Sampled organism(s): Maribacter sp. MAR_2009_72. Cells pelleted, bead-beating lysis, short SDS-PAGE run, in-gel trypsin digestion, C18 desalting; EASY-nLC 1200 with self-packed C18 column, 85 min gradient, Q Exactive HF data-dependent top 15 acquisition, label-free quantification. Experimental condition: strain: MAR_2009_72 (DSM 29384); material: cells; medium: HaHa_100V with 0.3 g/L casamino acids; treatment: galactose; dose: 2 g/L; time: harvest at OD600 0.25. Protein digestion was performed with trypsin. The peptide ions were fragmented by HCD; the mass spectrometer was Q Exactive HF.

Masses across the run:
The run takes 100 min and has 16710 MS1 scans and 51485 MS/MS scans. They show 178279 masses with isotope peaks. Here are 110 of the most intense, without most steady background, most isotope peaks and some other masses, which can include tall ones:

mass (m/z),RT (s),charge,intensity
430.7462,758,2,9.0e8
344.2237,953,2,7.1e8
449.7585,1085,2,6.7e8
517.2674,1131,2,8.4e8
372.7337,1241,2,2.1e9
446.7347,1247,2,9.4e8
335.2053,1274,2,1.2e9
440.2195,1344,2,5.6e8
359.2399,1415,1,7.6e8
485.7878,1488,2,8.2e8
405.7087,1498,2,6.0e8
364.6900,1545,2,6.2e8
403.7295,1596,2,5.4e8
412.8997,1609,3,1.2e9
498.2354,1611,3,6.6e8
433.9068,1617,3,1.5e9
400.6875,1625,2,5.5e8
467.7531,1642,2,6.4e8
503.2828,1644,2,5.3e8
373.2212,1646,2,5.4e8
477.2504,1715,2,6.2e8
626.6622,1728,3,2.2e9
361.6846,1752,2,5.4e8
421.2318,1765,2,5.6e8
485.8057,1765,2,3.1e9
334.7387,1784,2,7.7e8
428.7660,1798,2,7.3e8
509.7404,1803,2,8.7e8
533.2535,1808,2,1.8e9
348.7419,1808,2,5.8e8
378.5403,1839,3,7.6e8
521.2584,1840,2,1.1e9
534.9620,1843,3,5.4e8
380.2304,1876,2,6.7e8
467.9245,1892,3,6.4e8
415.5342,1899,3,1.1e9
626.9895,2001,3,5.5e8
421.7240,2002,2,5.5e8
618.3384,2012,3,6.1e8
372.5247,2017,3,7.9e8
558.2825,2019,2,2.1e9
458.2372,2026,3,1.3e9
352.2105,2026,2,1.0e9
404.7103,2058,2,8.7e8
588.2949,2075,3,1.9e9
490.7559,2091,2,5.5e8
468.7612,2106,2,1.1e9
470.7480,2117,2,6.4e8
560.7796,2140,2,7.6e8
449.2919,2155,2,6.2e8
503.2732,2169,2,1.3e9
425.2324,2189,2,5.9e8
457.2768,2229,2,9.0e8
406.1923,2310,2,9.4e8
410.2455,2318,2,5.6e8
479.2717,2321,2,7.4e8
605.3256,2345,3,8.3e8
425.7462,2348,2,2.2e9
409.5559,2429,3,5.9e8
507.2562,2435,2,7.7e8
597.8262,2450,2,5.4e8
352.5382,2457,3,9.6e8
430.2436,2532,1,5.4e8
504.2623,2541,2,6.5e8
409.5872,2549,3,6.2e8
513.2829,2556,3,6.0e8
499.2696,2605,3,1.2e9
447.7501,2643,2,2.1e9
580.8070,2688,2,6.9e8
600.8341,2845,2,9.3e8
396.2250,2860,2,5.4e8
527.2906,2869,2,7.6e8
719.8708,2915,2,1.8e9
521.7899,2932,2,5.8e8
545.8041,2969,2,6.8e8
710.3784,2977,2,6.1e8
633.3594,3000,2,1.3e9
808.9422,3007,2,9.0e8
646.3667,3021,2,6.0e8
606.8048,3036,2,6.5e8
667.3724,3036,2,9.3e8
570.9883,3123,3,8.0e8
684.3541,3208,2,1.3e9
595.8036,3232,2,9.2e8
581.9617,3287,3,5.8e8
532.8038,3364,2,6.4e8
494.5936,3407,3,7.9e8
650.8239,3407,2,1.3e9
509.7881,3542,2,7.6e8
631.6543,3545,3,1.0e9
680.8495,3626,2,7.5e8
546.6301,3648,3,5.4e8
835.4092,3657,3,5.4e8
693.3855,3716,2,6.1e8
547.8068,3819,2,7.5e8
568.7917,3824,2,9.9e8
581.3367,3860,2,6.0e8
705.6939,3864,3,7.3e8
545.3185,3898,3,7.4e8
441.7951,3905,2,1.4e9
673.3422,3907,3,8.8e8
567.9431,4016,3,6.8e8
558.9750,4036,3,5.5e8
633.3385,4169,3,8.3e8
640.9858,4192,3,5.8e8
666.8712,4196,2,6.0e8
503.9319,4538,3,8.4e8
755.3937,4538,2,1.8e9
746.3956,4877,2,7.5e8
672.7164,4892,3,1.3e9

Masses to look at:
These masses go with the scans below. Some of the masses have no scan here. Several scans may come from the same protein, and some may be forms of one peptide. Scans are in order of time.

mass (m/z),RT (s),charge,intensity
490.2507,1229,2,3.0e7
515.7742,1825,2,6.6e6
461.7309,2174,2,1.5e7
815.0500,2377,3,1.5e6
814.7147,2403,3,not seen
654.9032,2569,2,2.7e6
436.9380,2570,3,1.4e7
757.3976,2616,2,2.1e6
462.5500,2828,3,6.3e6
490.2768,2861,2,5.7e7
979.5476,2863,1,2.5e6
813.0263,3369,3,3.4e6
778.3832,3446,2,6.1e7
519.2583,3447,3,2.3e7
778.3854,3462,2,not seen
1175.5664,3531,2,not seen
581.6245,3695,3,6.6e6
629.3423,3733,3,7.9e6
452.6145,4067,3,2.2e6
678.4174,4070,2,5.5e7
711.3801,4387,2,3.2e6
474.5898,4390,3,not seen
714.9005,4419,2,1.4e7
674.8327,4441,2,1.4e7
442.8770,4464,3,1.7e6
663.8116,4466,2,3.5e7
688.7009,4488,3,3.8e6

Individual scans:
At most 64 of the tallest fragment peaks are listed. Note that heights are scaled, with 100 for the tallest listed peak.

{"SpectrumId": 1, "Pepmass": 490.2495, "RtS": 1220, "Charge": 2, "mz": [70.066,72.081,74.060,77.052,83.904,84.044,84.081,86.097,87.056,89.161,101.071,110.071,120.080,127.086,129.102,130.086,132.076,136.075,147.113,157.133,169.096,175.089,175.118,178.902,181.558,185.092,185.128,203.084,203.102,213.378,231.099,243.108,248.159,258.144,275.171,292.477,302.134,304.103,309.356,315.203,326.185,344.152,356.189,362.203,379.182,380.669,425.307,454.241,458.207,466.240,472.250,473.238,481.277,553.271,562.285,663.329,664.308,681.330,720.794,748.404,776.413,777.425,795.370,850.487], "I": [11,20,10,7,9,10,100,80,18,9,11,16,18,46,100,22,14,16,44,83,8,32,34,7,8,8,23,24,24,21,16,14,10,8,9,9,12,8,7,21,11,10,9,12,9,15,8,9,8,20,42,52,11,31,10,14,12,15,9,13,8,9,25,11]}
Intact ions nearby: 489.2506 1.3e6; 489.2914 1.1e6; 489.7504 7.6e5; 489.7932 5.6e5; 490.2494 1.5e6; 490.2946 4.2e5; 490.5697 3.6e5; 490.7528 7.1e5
Potential peptides:
  AINQSGSFR - 85%
Peak identities:
84.044 Q-17 immonium
86.097 L/I immonium
87.056 N immonium
101.071 Q immonium
120.080 F immonium
157.133 a2
175.118 y1
185.128 b2
356.189 int(INQ)
466.240 y4
553.271 y5
664.308 y6-17
681.330 y6
795.370 y7

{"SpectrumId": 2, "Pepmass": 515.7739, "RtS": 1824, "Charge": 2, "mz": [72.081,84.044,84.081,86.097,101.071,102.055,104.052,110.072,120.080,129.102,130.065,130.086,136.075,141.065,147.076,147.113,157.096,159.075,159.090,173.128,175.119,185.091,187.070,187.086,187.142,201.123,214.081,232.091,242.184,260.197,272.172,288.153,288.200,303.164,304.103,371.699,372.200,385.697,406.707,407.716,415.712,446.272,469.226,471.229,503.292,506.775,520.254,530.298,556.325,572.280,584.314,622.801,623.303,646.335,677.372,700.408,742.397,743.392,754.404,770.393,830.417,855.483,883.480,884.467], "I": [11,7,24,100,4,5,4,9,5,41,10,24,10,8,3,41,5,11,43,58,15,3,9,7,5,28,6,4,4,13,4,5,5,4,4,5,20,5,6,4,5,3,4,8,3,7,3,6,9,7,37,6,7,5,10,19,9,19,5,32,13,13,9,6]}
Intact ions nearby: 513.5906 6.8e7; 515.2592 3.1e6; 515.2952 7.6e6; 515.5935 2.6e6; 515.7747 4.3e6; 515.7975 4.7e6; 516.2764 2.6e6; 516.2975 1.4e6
Potential peptides:
  SLSPEELQK - 35%
  SLSPEEQLK - 5%
Peak identities, taking the likeliest candidate:
84.044 E-18 immonium
84.081 K-17 immonium
86.097 L/I immonium
101.071 Q immonium
102.055 E immonium
129.102 y1-18
130.086 y1-17
147.113 y1
157.096 int(SP-28)
173.128 a2
185.091 int(SP)
201.123 b2
288.153 b3
372.200 y6^2+
406.707 y7-18^2+
415.712 y7^2+
469.226 int(PEEL)
506.775 parent-18^2+
646.335 y5
743.392 y6
830.417 y7

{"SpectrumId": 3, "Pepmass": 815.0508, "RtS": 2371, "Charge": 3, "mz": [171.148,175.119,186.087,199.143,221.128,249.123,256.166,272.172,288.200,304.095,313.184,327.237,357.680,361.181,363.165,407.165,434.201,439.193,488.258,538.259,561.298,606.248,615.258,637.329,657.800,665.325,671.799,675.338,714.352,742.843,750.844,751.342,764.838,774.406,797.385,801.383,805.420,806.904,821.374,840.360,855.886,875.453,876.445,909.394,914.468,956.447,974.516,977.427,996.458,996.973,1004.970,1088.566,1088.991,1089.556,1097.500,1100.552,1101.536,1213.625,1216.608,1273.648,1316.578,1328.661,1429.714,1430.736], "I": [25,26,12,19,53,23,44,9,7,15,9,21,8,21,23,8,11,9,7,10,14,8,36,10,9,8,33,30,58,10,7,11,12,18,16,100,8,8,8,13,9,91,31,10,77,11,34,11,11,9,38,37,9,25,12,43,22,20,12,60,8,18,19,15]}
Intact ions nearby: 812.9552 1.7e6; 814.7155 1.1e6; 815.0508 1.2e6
Potential peptides:
  TFNAPHGDHHDLWISPENAQR isolated at M+1 - 99%
Peak identities:
175.119 y1
186.087 int(NA)
221.128 a2
249.123 b2
357.680 y6^2+
363.165 b3
407.165 int(PHGD)
434.201 b4
488.258 y4
606.248 b11-18^2+
615.258 b11^2+
671.799 b12^2+
714.352 y6
764.838 b13^2+
801.383 y7
821.374 b14^2+
840.360 b8
855.886 b15-18^2+
914.468 y8
956.447 y16^2+
977.427 b9
996.458 y17-17^2+
1004.970 y17^2+
1088.991 y19-17^2+
1097.500 y19^2+
1100.552 y9
1213.625 y10
1328.661 y11

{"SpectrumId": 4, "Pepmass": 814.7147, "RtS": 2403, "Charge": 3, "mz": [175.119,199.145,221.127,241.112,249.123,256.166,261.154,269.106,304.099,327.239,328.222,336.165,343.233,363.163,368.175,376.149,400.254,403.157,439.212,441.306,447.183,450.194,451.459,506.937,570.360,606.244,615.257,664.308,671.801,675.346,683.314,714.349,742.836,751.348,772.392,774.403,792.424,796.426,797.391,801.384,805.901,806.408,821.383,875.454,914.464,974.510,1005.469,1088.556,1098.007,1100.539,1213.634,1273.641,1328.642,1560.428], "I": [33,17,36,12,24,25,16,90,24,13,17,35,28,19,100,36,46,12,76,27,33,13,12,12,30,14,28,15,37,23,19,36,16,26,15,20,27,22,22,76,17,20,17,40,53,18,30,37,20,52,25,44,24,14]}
Potential peptides:
  TFNAPHGDHHDLWISPENAQR - 90%
Peak identities:
175.119 y1
221.127 a2
249.123 b2
363.163 b3
606.244 b11-18^2+
615.257 b11^2+
671.801 b12^2+
714.349 y6
801.384 y7
821.383 b14^2+
914.464 y8
1100.539 y9
1213.634 y10
1328.642 y11

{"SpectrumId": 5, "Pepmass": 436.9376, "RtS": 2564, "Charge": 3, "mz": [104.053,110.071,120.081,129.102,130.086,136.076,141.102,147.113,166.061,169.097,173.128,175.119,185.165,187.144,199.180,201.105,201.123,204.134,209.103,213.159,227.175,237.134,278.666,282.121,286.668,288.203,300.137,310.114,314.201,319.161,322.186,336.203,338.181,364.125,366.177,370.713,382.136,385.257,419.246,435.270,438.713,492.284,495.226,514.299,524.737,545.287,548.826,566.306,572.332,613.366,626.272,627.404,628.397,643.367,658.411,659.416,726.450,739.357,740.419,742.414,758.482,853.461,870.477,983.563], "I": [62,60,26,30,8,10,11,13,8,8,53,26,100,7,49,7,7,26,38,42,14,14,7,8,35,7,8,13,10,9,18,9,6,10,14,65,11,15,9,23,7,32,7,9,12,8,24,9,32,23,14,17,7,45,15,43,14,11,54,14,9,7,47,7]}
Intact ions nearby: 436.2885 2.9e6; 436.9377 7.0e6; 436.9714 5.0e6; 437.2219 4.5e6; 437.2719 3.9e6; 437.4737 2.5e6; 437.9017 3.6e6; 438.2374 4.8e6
Potential peptides:
  VLLIGADIRNPK - 99%
Peak identities:
129.102 y1-18
130.086 y1-17
147.113 y1
185.165 a2
213.159 b2
314.201 y5^2+
492.284 y9^2+
548.826 y10^2+
742.414 y6
870.477 y8
983.563 y9

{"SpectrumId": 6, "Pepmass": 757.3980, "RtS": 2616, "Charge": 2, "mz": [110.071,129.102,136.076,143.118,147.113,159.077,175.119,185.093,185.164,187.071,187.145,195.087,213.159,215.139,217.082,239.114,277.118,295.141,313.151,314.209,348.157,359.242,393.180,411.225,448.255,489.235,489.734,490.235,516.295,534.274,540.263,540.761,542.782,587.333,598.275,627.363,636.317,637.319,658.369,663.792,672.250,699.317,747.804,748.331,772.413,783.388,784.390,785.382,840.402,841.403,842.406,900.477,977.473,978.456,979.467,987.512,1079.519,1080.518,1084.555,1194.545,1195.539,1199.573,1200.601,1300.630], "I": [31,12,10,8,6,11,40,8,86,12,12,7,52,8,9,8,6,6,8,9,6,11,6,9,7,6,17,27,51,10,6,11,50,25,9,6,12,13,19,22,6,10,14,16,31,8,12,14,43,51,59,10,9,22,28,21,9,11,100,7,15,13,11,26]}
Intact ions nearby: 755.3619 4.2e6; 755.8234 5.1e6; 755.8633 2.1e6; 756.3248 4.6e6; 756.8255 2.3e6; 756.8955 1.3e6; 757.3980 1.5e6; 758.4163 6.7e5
Potential peptides:
  VITDPSQNAAPMLR isolated at M+1 - 99%
Peak identities:
175.119 y1
185.093 int(PS)
185.164 a2
187.145 int(IT-28)
213.159 b2
215.139 int(IT)
217.082 int(TD)
295.141 int(PSQ-18)
313.151 int(PSQ)
314.209 b3
411.225 b4-18
516.295 y4
534.274 y10-17^2+
542.782 y10^2+
587.333 y5
658.369 y6
772.413 y7
900.477 y8
987.512 y9
1084.555 y10
1199.573 y11
1300.630 y12

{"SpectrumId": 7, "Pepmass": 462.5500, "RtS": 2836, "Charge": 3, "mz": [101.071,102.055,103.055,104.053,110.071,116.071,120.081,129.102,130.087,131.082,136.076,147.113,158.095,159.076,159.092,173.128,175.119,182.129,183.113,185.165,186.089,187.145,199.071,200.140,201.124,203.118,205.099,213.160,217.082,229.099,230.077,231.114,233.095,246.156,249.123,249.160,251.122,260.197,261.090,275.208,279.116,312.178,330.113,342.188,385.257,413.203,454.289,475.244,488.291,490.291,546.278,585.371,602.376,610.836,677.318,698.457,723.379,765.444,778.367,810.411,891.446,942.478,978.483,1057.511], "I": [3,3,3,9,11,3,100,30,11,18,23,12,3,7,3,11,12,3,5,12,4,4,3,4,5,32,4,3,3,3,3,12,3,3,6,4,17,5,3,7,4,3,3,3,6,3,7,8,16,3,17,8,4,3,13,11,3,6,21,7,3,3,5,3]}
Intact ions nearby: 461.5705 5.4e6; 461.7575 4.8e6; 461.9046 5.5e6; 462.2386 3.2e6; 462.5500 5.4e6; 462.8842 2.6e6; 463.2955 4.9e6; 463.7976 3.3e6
Potential peptides:
  FMESITMAYHR - 99%
Peak identities:
102.055 E immonium
104.053 M immonium
110.071 H immonium
120.081 F immonium
136.076 Y immonium
158.095 y1-17
173.128 int(SI-28)
175.119 y1
183.113 int(SI-18)
199.071 int(ES-18)
201.124 int(SI)
205.099 int(TM-28)
217.082 int(ES)
233.095 int(TM)
251.122 a2
261.090 int(ME)
279.116 b2
312.178 y2
475.244 y3
546.278 y4
677.318 y5
778.367 y6
891.446 y7
978.483 y8

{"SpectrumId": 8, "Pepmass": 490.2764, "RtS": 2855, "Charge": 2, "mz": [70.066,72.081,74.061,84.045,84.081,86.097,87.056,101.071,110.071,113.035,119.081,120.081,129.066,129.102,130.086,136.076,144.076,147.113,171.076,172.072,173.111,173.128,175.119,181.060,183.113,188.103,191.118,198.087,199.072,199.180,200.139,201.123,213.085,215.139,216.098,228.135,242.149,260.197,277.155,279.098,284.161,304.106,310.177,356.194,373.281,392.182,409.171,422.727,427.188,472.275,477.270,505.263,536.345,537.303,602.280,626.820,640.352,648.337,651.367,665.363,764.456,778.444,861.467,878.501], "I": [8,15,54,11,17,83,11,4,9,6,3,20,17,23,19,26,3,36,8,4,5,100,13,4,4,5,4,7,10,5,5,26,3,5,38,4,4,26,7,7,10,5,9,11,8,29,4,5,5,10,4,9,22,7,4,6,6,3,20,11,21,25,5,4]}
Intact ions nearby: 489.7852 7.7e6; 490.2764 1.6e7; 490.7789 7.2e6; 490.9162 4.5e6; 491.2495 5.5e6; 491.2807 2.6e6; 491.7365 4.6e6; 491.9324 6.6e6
Potential peptides:
  TNLDYLIK - 85%
  TNLDYIIK - 15%
Peak identities, taking the likeliest candidate:
74.061 a1
84.081 K-17 immonium
86.097 L/I immonium
87.056 N immonium
129.102 y1-18
130.086 y1-17
136.076 Y immonium
147.113 y1
188.103 a2
198.087 b2-18
199.072 b2-17
200.139 int(NL-28)
216.098 b2
228.135 int(NL)
260.197 y2
277.155 int(YL)
279.098 int(DY)
373.281 y3
392.182 int(LDY)
505.263 int(LDYL)
536.345 y4
651.367 y5
764.456 y6
861.467 y7-17
878.501 y7

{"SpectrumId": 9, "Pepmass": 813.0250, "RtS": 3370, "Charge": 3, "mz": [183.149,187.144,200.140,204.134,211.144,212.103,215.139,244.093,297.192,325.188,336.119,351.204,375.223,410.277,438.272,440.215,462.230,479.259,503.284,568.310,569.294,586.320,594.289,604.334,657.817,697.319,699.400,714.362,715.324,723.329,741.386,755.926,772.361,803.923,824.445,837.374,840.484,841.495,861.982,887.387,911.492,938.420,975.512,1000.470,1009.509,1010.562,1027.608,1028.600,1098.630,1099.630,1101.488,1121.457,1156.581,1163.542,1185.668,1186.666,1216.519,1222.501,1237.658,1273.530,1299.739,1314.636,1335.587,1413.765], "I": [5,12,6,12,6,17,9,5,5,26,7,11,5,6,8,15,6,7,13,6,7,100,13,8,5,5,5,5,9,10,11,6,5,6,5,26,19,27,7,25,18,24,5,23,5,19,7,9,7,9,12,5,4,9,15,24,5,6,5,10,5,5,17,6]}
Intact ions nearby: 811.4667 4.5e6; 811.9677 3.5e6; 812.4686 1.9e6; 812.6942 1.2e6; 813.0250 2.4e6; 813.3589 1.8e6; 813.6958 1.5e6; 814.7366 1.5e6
Potential peptides:
  ITSFDHADIYGDYTNEDQFGK isolated at M+1 - 99%
Peak identities:
187.144 a2
204.134 y2
215.139 b2
336.119 int(YGD)
351.204 y3
462.230 y4-17
479.259 y4
594.289 y5
723.329 y6
772.361 b7
837.374 y7
887.387 b8
938.420 y8
1000.470 b9
1101.488 y9
1163.542 b10
1216.519 y10
1273.530 y11
1335.587 b12

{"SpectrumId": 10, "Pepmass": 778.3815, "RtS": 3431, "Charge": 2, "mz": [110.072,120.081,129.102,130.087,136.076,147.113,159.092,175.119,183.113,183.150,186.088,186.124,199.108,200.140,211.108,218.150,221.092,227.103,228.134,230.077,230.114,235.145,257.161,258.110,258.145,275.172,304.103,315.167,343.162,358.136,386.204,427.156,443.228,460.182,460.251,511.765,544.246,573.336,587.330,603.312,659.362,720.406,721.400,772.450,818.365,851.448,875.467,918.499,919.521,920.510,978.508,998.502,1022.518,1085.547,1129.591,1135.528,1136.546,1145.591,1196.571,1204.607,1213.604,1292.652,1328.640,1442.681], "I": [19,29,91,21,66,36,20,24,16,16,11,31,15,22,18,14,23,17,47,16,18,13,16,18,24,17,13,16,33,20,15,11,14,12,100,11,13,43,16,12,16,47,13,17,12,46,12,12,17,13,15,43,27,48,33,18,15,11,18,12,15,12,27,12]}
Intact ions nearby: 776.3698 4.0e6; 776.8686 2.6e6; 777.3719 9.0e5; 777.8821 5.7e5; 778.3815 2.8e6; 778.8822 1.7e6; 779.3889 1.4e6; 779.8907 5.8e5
Potential peptides:
  INDQSFMFIGQQK - 99%
Peak identities:
120.081 F immonium
129.102 y1-18
130.087 y1-17
147.113 y1
186.088 int(GQ)
200.140 a2
211.108 b2-17
228.134 b2
230.077 int(ND)
257.161 y2-18
258.145 y2-17
275.172 y2
315.167 a3
343.162 b3
358.136 int(NDQ)
386.204 y3-17
443.228 y4-17
460.251 y4
573.336 y5
720.406 y6
851.448 y7
1085.547 y9
1135.528 b10-18
1196.571 y10-17
1213.604 y10
1328.640 y11
1442.681 y12

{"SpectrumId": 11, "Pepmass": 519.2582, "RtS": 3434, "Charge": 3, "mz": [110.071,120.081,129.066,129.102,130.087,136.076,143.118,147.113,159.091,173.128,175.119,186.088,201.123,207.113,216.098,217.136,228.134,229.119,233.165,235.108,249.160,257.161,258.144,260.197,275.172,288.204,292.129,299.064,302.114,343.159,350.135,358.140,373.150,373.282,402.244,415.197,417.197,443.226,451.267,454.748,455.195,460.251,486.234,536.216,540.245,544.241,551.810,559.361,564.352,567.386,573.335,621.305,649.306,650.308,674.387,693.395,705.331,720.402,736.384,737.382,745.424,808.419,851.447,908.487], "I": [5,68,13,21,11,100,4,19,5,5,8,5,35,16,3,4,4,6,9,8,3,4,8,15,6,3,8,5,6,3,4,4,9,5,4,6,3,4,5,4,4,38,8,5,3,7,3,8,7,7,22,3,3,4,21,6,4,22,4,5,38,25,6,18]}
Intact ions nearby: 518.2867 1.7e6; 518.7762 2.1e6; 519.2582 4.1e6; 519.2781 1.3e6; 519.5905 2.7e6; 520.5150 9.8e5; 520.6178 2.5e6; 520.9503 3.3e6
Same neutral mass as scan 10, at another charge and at about the same time. Recurring here: scan 10's b2, b3, y1, y2, y4, y5, y6 and y7.
Potential peptides:
  INDQSFMFIGQQK - 99%
Peak identities:
120.081 F immonium
129.102 y1-18
130.087 y1-17
147.113 y1
228.134 b2
257.161 y2-18
258.144 y2-17
275.172 y2
343.159 b3
443.226 y4-17
460.251 y4
540.245 b5-18
573.335 y5
720.402 y6
851.447 y7

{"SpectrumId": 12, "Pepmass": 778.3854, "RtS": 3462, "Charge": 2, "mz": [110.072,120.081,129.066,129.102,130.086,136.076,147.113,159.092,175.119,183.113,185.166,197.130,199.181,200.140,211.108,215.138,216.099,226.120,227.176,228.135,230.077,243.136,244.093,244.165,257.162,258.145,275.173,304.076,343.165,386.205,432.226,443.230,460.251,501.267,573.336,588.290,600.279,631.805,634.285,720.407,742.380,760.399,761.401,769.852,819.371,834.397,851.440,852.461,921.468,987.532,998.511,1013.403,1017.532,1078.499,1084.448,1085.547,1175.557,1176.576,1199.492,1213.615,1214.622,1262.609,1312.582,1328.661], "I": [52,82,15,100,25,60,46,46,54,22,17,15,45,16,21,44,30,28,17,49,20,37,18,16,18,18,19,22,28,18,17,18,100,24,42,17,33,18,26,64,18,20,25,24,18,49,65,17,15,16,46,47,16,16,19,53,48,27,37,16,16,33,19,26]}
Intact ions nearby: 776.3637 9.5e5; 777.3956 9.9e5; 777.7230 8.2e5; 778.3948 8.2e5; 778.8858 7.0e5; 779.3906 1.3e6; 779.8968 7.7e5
Same neutral mass as scan 11, at another charge and at about the same time. Recurring here: that scan's b2, b3, y1, y2, y4, y5, y6 and y7.
Potential peptides:
  INDQSFMFIGQQK - 99%
Peak identities:
120.081 F immonium
129.102 y1-18
130.086 y1-17
147.113 y1
200.140 a2
211.108 b2-17
228.135 b2
257.162 y2-18
258.145 y2-17
275.173 y2
343.165 b3
386.205 y3-17
443.230 y4-17
460.251 y4
573.336 y5
720.407 y6
851.440 y7
998.511 y8
1078.499 b9-18
1085.547 y9
1213.615 y10
1214.622 y10 isotope

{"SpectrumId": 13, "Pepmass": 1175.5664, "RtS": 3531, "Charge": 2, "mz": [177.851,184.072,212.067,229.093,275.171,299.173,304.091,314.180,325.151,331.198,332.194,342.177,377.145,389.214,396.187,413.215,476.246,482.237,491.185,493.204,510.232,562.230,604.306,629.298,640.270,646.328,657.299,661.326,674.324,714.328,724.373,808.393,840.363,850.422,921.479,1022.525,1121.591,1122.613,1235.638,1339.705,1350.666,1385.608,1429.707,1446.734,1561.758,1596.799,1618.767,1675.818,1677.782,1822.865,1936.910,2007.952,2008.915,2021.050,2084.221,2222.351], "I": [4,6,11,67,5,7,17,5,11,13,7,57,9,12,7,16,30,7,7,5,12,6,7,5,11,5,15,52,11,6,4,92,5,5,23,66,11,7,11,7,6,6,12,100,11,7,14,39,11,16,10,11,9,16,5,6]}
Potential peptides:
  NNIANFGGDPNNVTIFGQSGGGAK isolated at M+1 - 90%
Peak identities:
212.067 b2-17
229.093 b2
275.171 y3
299.173 int(NIA)
314.180 a3
325.151 b3-17
332.194 y4
342.177 b3
377.145 int(FGGD)
389.214 y5
396.187 b4-17
413.215 b4
476.246 y6
510.232 b5-17
604.306 y7
646.328 a6
657.299 b6-17
661.326 y8
674.324 b6
714.328 b7-17
808.393 y9
921.479 y10
1022.525 y11
1121.591 y12
1235.638 y13
1429.707 y15-17
1446.734 y15
1561.758 y16
1618.767 y17
1675.818 y18
1822.865 y19
1936.910 y20
2007.952 y21

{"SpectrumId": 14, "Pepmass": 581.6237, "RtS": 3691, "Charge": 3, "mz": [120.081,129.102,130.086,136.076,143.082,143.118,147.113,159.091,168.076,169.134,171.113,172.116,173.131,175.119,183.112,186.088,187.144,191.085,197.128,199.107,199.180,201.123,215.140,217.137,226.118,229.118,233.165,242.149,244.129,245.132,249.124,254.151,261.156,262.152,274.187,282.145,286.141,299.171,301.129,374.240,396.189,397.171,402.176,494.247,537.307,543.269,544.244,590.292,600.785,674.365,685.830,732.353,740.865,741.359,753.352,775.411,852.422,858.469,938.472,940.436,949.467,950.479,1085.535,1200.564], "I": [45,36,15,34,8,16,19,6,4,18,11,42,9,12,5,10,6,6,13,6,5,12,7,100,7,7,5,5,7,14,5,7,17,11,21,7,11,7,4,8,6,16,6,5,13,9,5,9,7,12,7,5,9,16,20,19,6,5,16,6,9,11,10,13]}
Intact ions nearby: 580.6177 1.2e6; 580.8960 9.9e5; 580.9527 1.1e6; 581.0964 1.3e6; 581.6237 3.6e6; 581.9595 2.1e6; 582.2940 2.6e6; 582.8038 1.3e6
Potential peptides:
  MIQGIDFYTHYLNK - 99%
Peak identities:
120.081 F immonium
129.102 y1-18
130.086 y1-17
136.076 Y immonium
143.118 int(GI-28)
147.113 y1
171.113 int(GI)
186.088 int(QG)
201.123 int(ID-28)
217.137 a2
229.118 int(ID)
242.149 int(IQ)
244.129 y2-17
245.132 b2
261.156 y2
286.141 int(GID)
299.171 int(IQG)
301.129 int(HY)
374.240 y3
402.176 int(YTH)
537.307 y4
543.269 y8^2+
600.785 y9^2+
674.365 y5
685.830 y11^2+
740.865 y12-18^2+
741.359 y12-17^2+
775.411 y6
938.472 y7
1085.535 y8
1200.564 y9

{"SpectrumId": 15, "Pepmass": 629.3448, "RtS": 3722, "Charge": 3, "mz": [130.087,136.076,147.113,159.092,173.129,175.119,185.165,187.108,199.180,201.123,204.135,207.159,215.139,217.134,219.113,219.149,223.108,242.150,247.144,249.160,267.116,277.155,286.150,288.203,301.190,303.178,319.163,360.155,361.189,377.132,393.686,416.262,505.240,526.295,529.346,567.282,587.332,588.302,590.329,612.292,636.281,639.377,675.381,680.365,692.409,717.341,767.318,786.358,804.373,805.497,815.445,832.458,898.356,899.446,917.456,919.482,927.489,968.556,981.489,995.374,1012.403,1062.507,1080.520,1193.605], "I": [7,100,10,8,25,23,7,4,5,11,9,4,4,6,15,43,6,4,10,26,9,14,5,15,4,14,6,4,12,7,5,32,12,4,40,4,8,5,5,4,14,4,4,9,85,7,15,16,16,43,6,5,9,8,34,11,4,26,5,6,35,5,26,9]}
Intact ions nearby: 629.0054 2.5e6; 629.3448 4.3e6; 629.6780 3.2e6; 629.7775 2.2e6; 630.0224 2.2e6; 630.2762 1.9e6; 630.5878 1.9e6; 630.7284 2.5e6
Potential peptides:
  KQETTESLYLYLLQR isolated at M+1 - 99%
Peak identities:
136.076 Y immonium
173.129 int(SL-28)
175.119 y1
201.123 int(SL)
242.150 int(LQ)
249.160 int(LY-28)
277.155 int(LY)
286.150 y2-17
303.178 y2
393.686 b7-18^2+
416.262 y3
529.346 y4
588.302 b5
675.381 y5-17
692.409 y5
717.341 b6
786.358 b7-18
804.373 b7
805.497 y6
899.446 b8-18
917.456 b8
968.556 y7
1062.507 b9-18
1080.520 b9
1193.605 b10

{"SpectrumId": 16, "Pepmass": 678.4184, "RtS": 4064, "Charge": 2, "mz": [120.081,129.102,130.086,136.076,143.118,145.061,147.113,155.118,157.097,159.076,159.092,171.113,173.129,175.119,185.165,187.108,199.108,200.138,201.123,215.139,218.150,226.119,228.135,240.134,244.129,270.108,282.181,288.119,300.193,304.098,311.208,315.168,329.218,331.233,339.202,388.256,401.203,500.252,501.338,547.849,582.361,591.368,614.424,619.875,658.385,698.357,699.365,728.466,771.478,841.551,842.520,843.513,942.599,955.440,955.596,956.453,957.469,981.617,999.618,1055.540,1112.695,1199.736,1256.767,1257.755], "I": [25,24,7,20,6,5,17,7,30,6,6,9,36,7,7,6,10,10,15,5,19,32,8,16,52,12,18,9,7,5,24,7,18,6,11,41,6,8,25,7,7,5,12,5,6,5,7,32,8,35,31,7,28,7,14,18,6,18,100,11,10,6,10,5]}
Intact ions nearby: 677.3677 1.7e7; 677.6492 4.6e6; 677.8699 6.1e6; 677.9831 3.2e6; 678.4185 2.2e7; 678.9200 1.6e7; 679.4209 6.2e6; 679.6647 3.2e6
Potential peptides:
  VGSLGTLNLLGLAK - 99%
Peak identities:
129.102 a2
130.086 y1-17
143.118 int(LG-28)
145.061 int(GS)
147.113 y1
157.097 b2
159.076 int(GT)
171.113 int(LG)
200.138 y2-18
201.123 y2-17
215.139 int(TL)
218.150 y2
226.119 b3-18
228.135 int(LN)
244.129 b3
315.168 int(GSLG)
331.233 y3
339.202 b4-18
388.256 y4
501.338 y5
547.849 y11-18^2+
591.368 y12-18^2+
614.424 y6
619.875 y13-18^2+
728.466 y7
841.551 y8
942.599 y9
981.617 y10-18
999.618 y10
1112.695 y11
1199.736 y12
1256.767 y13

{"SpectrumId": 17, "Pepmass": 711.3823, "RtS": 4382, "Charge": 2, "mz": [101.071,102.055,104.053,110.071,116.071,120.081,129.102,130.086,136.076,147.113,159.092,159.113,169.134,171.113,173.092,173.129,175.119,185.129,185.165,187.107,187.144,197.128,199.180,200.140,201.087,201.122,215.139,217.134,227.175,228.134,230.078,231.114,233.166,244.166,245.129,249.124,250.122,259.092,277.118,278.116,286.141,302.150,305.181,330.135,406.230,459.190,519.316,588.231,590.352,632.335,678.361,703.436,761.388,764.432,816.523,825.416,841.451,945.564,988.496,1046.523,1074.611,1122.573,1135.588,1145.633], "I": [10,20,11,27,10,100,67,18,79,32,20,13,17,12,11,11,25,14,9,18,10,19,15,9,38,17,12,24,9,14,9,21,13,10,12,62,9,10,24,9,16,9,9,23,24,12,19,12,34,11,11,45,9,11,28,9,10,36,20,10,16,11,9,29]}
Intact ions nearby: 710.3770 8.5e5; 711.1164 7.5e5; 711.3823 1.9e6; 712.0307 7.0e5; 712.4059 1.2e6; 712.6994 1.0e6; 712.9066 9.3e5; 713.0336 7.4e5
Potential peptides:
  EFAEEIIALTGTK - 99%
Peak identities:
102.055 a1
120.081 F immonium
129.102 y1-18
130.086 y1-17
147.113 y1
173.092 int(AE-28)
185.129 int(IA)
187.144 int(LT-28)
197.128 int(LT-18)
199.180 int(II-28)
201.087 int(AE)
215.139 int(LT)
227.175 int(II)
249.124 a2
259.092 int(EE)
277.118 b2
305.181 y3
406.230 y4
459.190 b4-18
519.316 y5
588.231 b5-18
590.352 y6
703.436 y7
816.523 y8
945.564 y9
1074.611 y10
1145.633 y11

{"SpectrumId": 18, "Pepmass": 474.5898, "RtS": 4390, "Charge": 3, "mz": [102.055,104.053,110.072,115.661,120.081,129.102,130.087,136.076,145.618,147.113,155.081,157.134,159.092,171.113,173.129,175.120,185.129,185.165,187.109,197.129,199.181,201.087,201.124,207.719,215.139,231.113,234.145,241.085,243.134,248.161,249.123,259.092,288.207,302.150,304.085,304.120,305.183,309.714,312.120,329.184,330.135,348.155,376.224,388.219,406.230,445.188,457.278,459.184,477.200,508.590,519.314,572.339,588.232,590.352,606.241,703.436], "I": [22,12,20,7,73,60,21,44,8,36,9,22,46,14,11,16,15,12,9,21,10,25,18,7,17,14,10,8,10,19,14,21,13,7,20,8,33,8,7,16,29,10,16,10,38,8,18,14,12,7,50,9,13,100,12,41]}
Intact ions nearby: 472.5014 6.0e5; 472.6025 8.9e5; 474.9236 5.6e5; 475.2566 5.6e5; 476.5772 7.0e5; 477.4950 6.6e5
The same neutral mass as scan 17, at another charge and at about the same time. The peaks in common include that scan's y1, y3, y4, y5, y6 and y7.
Potential peptides:
  EFAEEIIALTGTK - 99%
Peak identities:
102.055 a1
120.081 F immonium
129.102 y1-18
130.087 y1-17
147.113 y1
157.134 int(IA-28)
185.129 int(IA)
197.129 int(LT-18)
201.087 int(AE)
215.139 int(LT)
243.134 int(EI)
248.161 y2
249.123 a2
259.092 int(EE)
305.183 y3
348.155 b3
388.219 y4-18
406.230 y4
459.184 b4-18
477.200 b4
519.314 y5
572.339 y6-18
588.232 b5-18
590.352 y6
606.241 b5
703.436 y7

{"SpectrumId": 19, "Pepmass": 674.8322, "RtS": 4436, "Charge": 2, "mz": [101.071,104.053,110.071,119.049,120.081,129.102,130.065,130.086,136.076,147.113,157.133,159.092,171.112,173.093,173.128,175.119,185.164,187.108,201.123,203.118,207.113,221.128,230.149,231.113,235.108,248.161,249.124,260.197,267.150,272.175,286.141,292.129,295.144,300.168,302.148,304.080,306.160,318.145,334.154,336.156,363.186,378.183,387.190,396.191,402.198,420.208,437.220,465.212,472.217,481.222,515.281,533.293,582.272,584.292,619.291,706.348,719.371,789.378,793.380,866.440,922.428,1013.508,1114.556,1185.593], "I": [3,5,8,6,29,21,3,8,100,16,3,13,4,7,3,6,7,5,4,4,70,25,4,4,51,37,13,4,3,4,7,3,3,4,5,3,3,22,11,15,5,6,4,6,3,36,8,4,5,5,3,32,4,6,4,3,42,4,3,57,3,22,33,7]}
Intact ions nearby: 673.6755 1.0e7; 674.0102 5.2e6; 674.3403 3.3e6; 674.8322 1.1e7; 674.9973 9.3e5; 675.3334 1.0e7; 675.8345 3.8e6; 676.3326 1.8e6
Potential peptides:
  YATFFWLGDTK - 99%
Peak identities:
120.081 F immonium
129.102 y1-18
130.086 y1-17
136.076 Y immonium
147.113 y1
159.092 W immonium
171.112 int(LG)
173.093 int(AT)
207.113 a2
221.128 int(TF-28)
230.149 y2-18
231.113 int(TF-18)
235.108 b2
248.161 y2
249.124 int(TF)
267.150 y5^2+
272.175 int(WL-28)
286.141 int(LGD)
295.144 int(FF)
300.168 int(WL)
306.160 int(FW-28)
318.145 b3-18
334.154 int(FW)
336.156 b3
363.186 y3
378.183 int(TFF-18)
387.190 int(LGDT)
396.191 int(TFF)
402.198 y4-18
420.208 y4
465.212 b4-18
472.217 int(WLGD)
481.222 int(FFW)
515.281 y5-18
533.293 y5
582.272 int(TFFW)
584.292 y10-18^2+
719.371 y6
866.440 y7
1013.508 y8
1114.556 y9
1185.593 y10

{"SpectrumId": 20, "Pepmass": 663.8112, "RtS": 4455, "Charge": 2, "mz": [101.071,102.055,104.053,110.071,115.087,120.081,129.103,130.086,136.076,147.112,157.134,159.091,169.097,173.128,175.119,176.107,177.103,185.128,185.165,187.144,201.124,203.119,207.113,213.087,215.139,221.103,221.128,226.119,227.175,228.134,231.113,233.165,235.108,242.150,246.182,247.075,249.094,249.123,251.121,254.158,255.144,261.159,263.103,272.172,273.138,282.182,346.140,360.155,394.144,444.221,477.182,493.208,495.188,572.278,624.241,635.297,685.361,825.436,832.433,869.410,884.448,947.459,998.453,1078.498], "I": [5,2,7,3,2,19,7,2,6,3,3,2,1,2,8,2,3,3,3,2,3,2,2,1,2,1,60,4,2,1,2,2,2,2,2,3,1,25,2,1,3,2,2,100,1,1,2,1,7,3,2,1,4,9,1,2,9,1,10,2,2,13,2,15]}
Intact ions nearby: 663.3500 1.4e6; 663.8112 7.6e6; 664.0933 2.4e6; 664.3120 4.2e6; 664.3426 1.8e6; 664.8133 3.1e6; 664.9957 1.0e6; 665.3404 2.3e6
Potential peptides:
  TFMDFLQGDPR - 99%
Peak identities:
101.071 Q immonium
104.053 M immonium
120.081 F immonium
175.119 y1
213.087 int(DP)
221.128 a2
231.113 b2-18
233.165 int(FL-28)
235.108 int(DF-28)
242.150 int(LQ)
247.075 int(MD)
249.123 b2
255.144 y2-17
261.159 int(FL)
263.103 int(DF)
272.172 y2
394.144 int(FMD)
444.221 y4
477.182 b4-18
495.188 b4
572.278 y5
685.361 y6
832.433 y7
947.459 y8
1078.498 y9

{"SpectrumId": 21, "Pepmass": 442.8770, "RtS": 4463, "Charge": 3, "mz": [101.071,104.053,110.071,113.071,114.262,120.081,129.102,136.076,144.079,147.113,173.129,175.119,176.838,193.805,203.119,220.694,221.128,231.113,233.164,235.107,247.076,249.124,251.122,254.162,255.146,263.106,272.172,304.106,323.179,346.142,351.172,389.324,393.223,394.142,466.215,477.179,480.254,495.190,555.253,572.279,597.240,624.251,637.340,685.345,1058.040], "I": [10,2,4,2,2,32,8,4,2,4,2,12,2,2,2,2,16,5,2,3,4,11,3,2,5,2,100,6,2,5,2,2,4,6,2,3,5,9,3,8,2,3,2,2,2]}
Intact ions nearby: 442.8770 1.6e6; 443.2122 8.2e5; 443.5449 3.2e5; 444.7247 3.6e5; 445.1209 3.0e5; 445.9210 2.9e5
The same neutral mass as scan 20, in a different charge state and at about the same time. Shared peaks include that scan's b2, b4, y1, y2 and y5.
Potential peptides:
  TFMDFLQGDPR - 99%
Peak identities:
101.071 Q immonium
104.053 M immonium
120.081 F immonium
175.119 y1
221.128 a2
231.113 b2-18
247.076 int(MD)
249.124 b2
254.162 y2-18
255.146 y2-17
272.172 y2
394.142 int(FMD)
477.179 b4-18
495.190 b4
555.253 y5-17
572.279 y5
624.251 b5-18

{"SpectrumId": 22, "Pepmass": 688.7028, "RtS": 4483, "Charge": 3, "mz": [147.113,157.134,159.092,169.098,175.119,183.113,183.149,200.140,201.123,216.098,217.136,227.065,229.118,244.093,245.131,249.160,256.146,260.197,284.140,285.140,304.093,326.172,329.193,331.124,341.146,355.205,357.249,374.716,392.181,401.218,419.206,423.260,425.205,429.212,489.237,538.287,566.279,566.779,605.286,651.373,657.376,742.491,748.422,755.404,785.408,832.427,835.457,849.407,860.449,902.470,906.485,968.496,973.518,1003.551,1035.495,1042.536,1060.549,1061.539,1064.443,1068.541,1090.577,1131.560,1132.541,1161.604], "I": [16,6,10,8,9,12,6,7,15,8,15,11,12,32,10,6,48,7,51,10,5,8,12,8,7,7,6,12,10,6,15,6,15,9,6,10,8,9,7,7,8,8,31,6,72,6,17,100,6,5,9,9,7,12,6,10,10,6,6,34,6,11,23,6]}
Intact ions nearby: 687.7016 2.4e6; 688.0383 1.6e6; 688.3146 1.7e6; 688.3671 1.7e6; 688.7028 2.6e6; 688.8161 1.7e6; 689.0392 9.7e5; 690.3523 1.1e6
Potential peptides:
  LDYILHFASPASPIDYLK isolated at M+1 - 99%
Peak identities:
147.113 y1
201.123 a2
229.118 b2
260.197 y2
326.172 int(PID)
374.716 y6^2+
392.181 b3
423.260 y3
489.237 int(PIDY)
538.287 y4
651.373 y5
748.422 y6
755.404 b6
835.457 y7
902.470 b7
906.485 y8
973.518 b8
1003.551 y9
1042.536 b9-18
1060.549 b9
1090.577 y10
1161.604 y11

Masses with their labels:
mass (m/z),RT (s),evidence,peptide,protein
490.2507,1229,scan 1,AINQSGSFR,Carboxylic ester hydrolase (A0A223V2V8)
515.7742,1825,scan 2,SLSPEELQK (only a guess),"a variant or close relative of UDP-glucuronate decarboxylase (A0A1H4L3V8), if the peptide is right"
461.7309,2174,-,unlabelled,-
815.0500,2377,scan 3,TFNAPHGDHHDLWISPENAQR isolated at M+1,-
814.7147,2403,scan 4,TFNAPHGDHHDLWISPENAQR,-
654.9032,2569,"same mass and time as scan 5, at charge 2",VLLIGADIRNPK,non-specific protein-tyrosine kinase (A0ABU7IVZ6)
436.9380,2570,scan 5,VLLIGADIRNPK,non-specific protein-tyrosine kinase (A0ABU7IVZ6)
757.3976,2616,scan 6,VITDPSQNAAPMLR isolated at M+1,-
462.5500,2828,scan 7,FMESITMAYHR,UDP-glucuronate decarboxylase (A0A1H4L3V8)
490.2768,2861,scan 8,TNLDYLIK,a variant or close relative of non-specific protein-tyrosine kinase (A0ABU7IVZ6)
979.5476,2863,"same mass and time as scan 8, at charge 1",TNLDYLIK,a variant or close relative of non-specific protein-tyrosine kinase (A0ABU7IVZ6)
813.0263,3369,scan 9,ITSFDHADIYGDYTNEDQFGK isolated at M+1,-
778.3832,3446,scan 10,INDQSFMFIGQQK,-
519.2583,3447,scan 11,INDQSFMFIGQQK,-
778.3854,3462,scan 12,INDQSFMFIGQQK,-
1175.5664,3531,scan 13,NNIANFGGDPNNVTIFGQSGGGAK isolated at M+1,-
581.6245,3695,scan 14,MIQGIDFYTHYLNK,-
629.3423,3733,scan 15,KQETTESLYLYLLQR isolated at M+1,non-specific protein-tyrosine kinase (A0ABU7IVZ6)
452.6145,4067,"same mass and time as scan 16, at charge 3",VGSLGTLNLLGLAK,UDP-glucuronate decarboxylase (A0A1H4L3V8)
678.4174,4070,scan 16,VGSLGTLNLLGLAK,UDP-glucuronate decarboxylase (A0A1H4L3V8)
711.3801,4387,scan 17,EFAEEIIALTGTK,UDP-glucuronate decarboxylase (A0A1H4L3V8)
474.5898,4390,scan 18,EFAEEIIALTGTK,UDP-glucuronate decarboxylase (A0A1H4L3V8)
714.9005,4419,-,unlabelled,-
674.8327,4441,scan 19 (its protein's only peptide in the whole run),YATFFWLGDTK,6-phosphogluconate dehydrogenase (A0A1H4TCU8) (rests on one peptide)
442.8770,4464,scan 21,TFMDFLQGDPR,-
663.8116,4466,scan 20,TFMDFLQGDPR,-
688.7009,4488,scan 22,LDYILHFASPASPIDYLK isolated at M+1,UDP-glucuronate decarboxylase (A0A1H4L3V8)

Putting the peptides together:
- Scans 5, 8 and 15: 3 peptides of non-specific protein-tyrosine kinase (V1I91_13855, A0ABU7IVZ6, Maribacter cobaltidurans) or of its close relatives.
- Scans 7, 16, 17, 18 and 22: 4 peptides of UDP-glucuronate decarboxylase (SAMN05192540_1185, A0A1H4L3V8, Maribacter dokdonensis). These scans cover residues 68-85, 93-106, 152-162 and 248-260 of its 326 residues. Scan 2 may belong here too.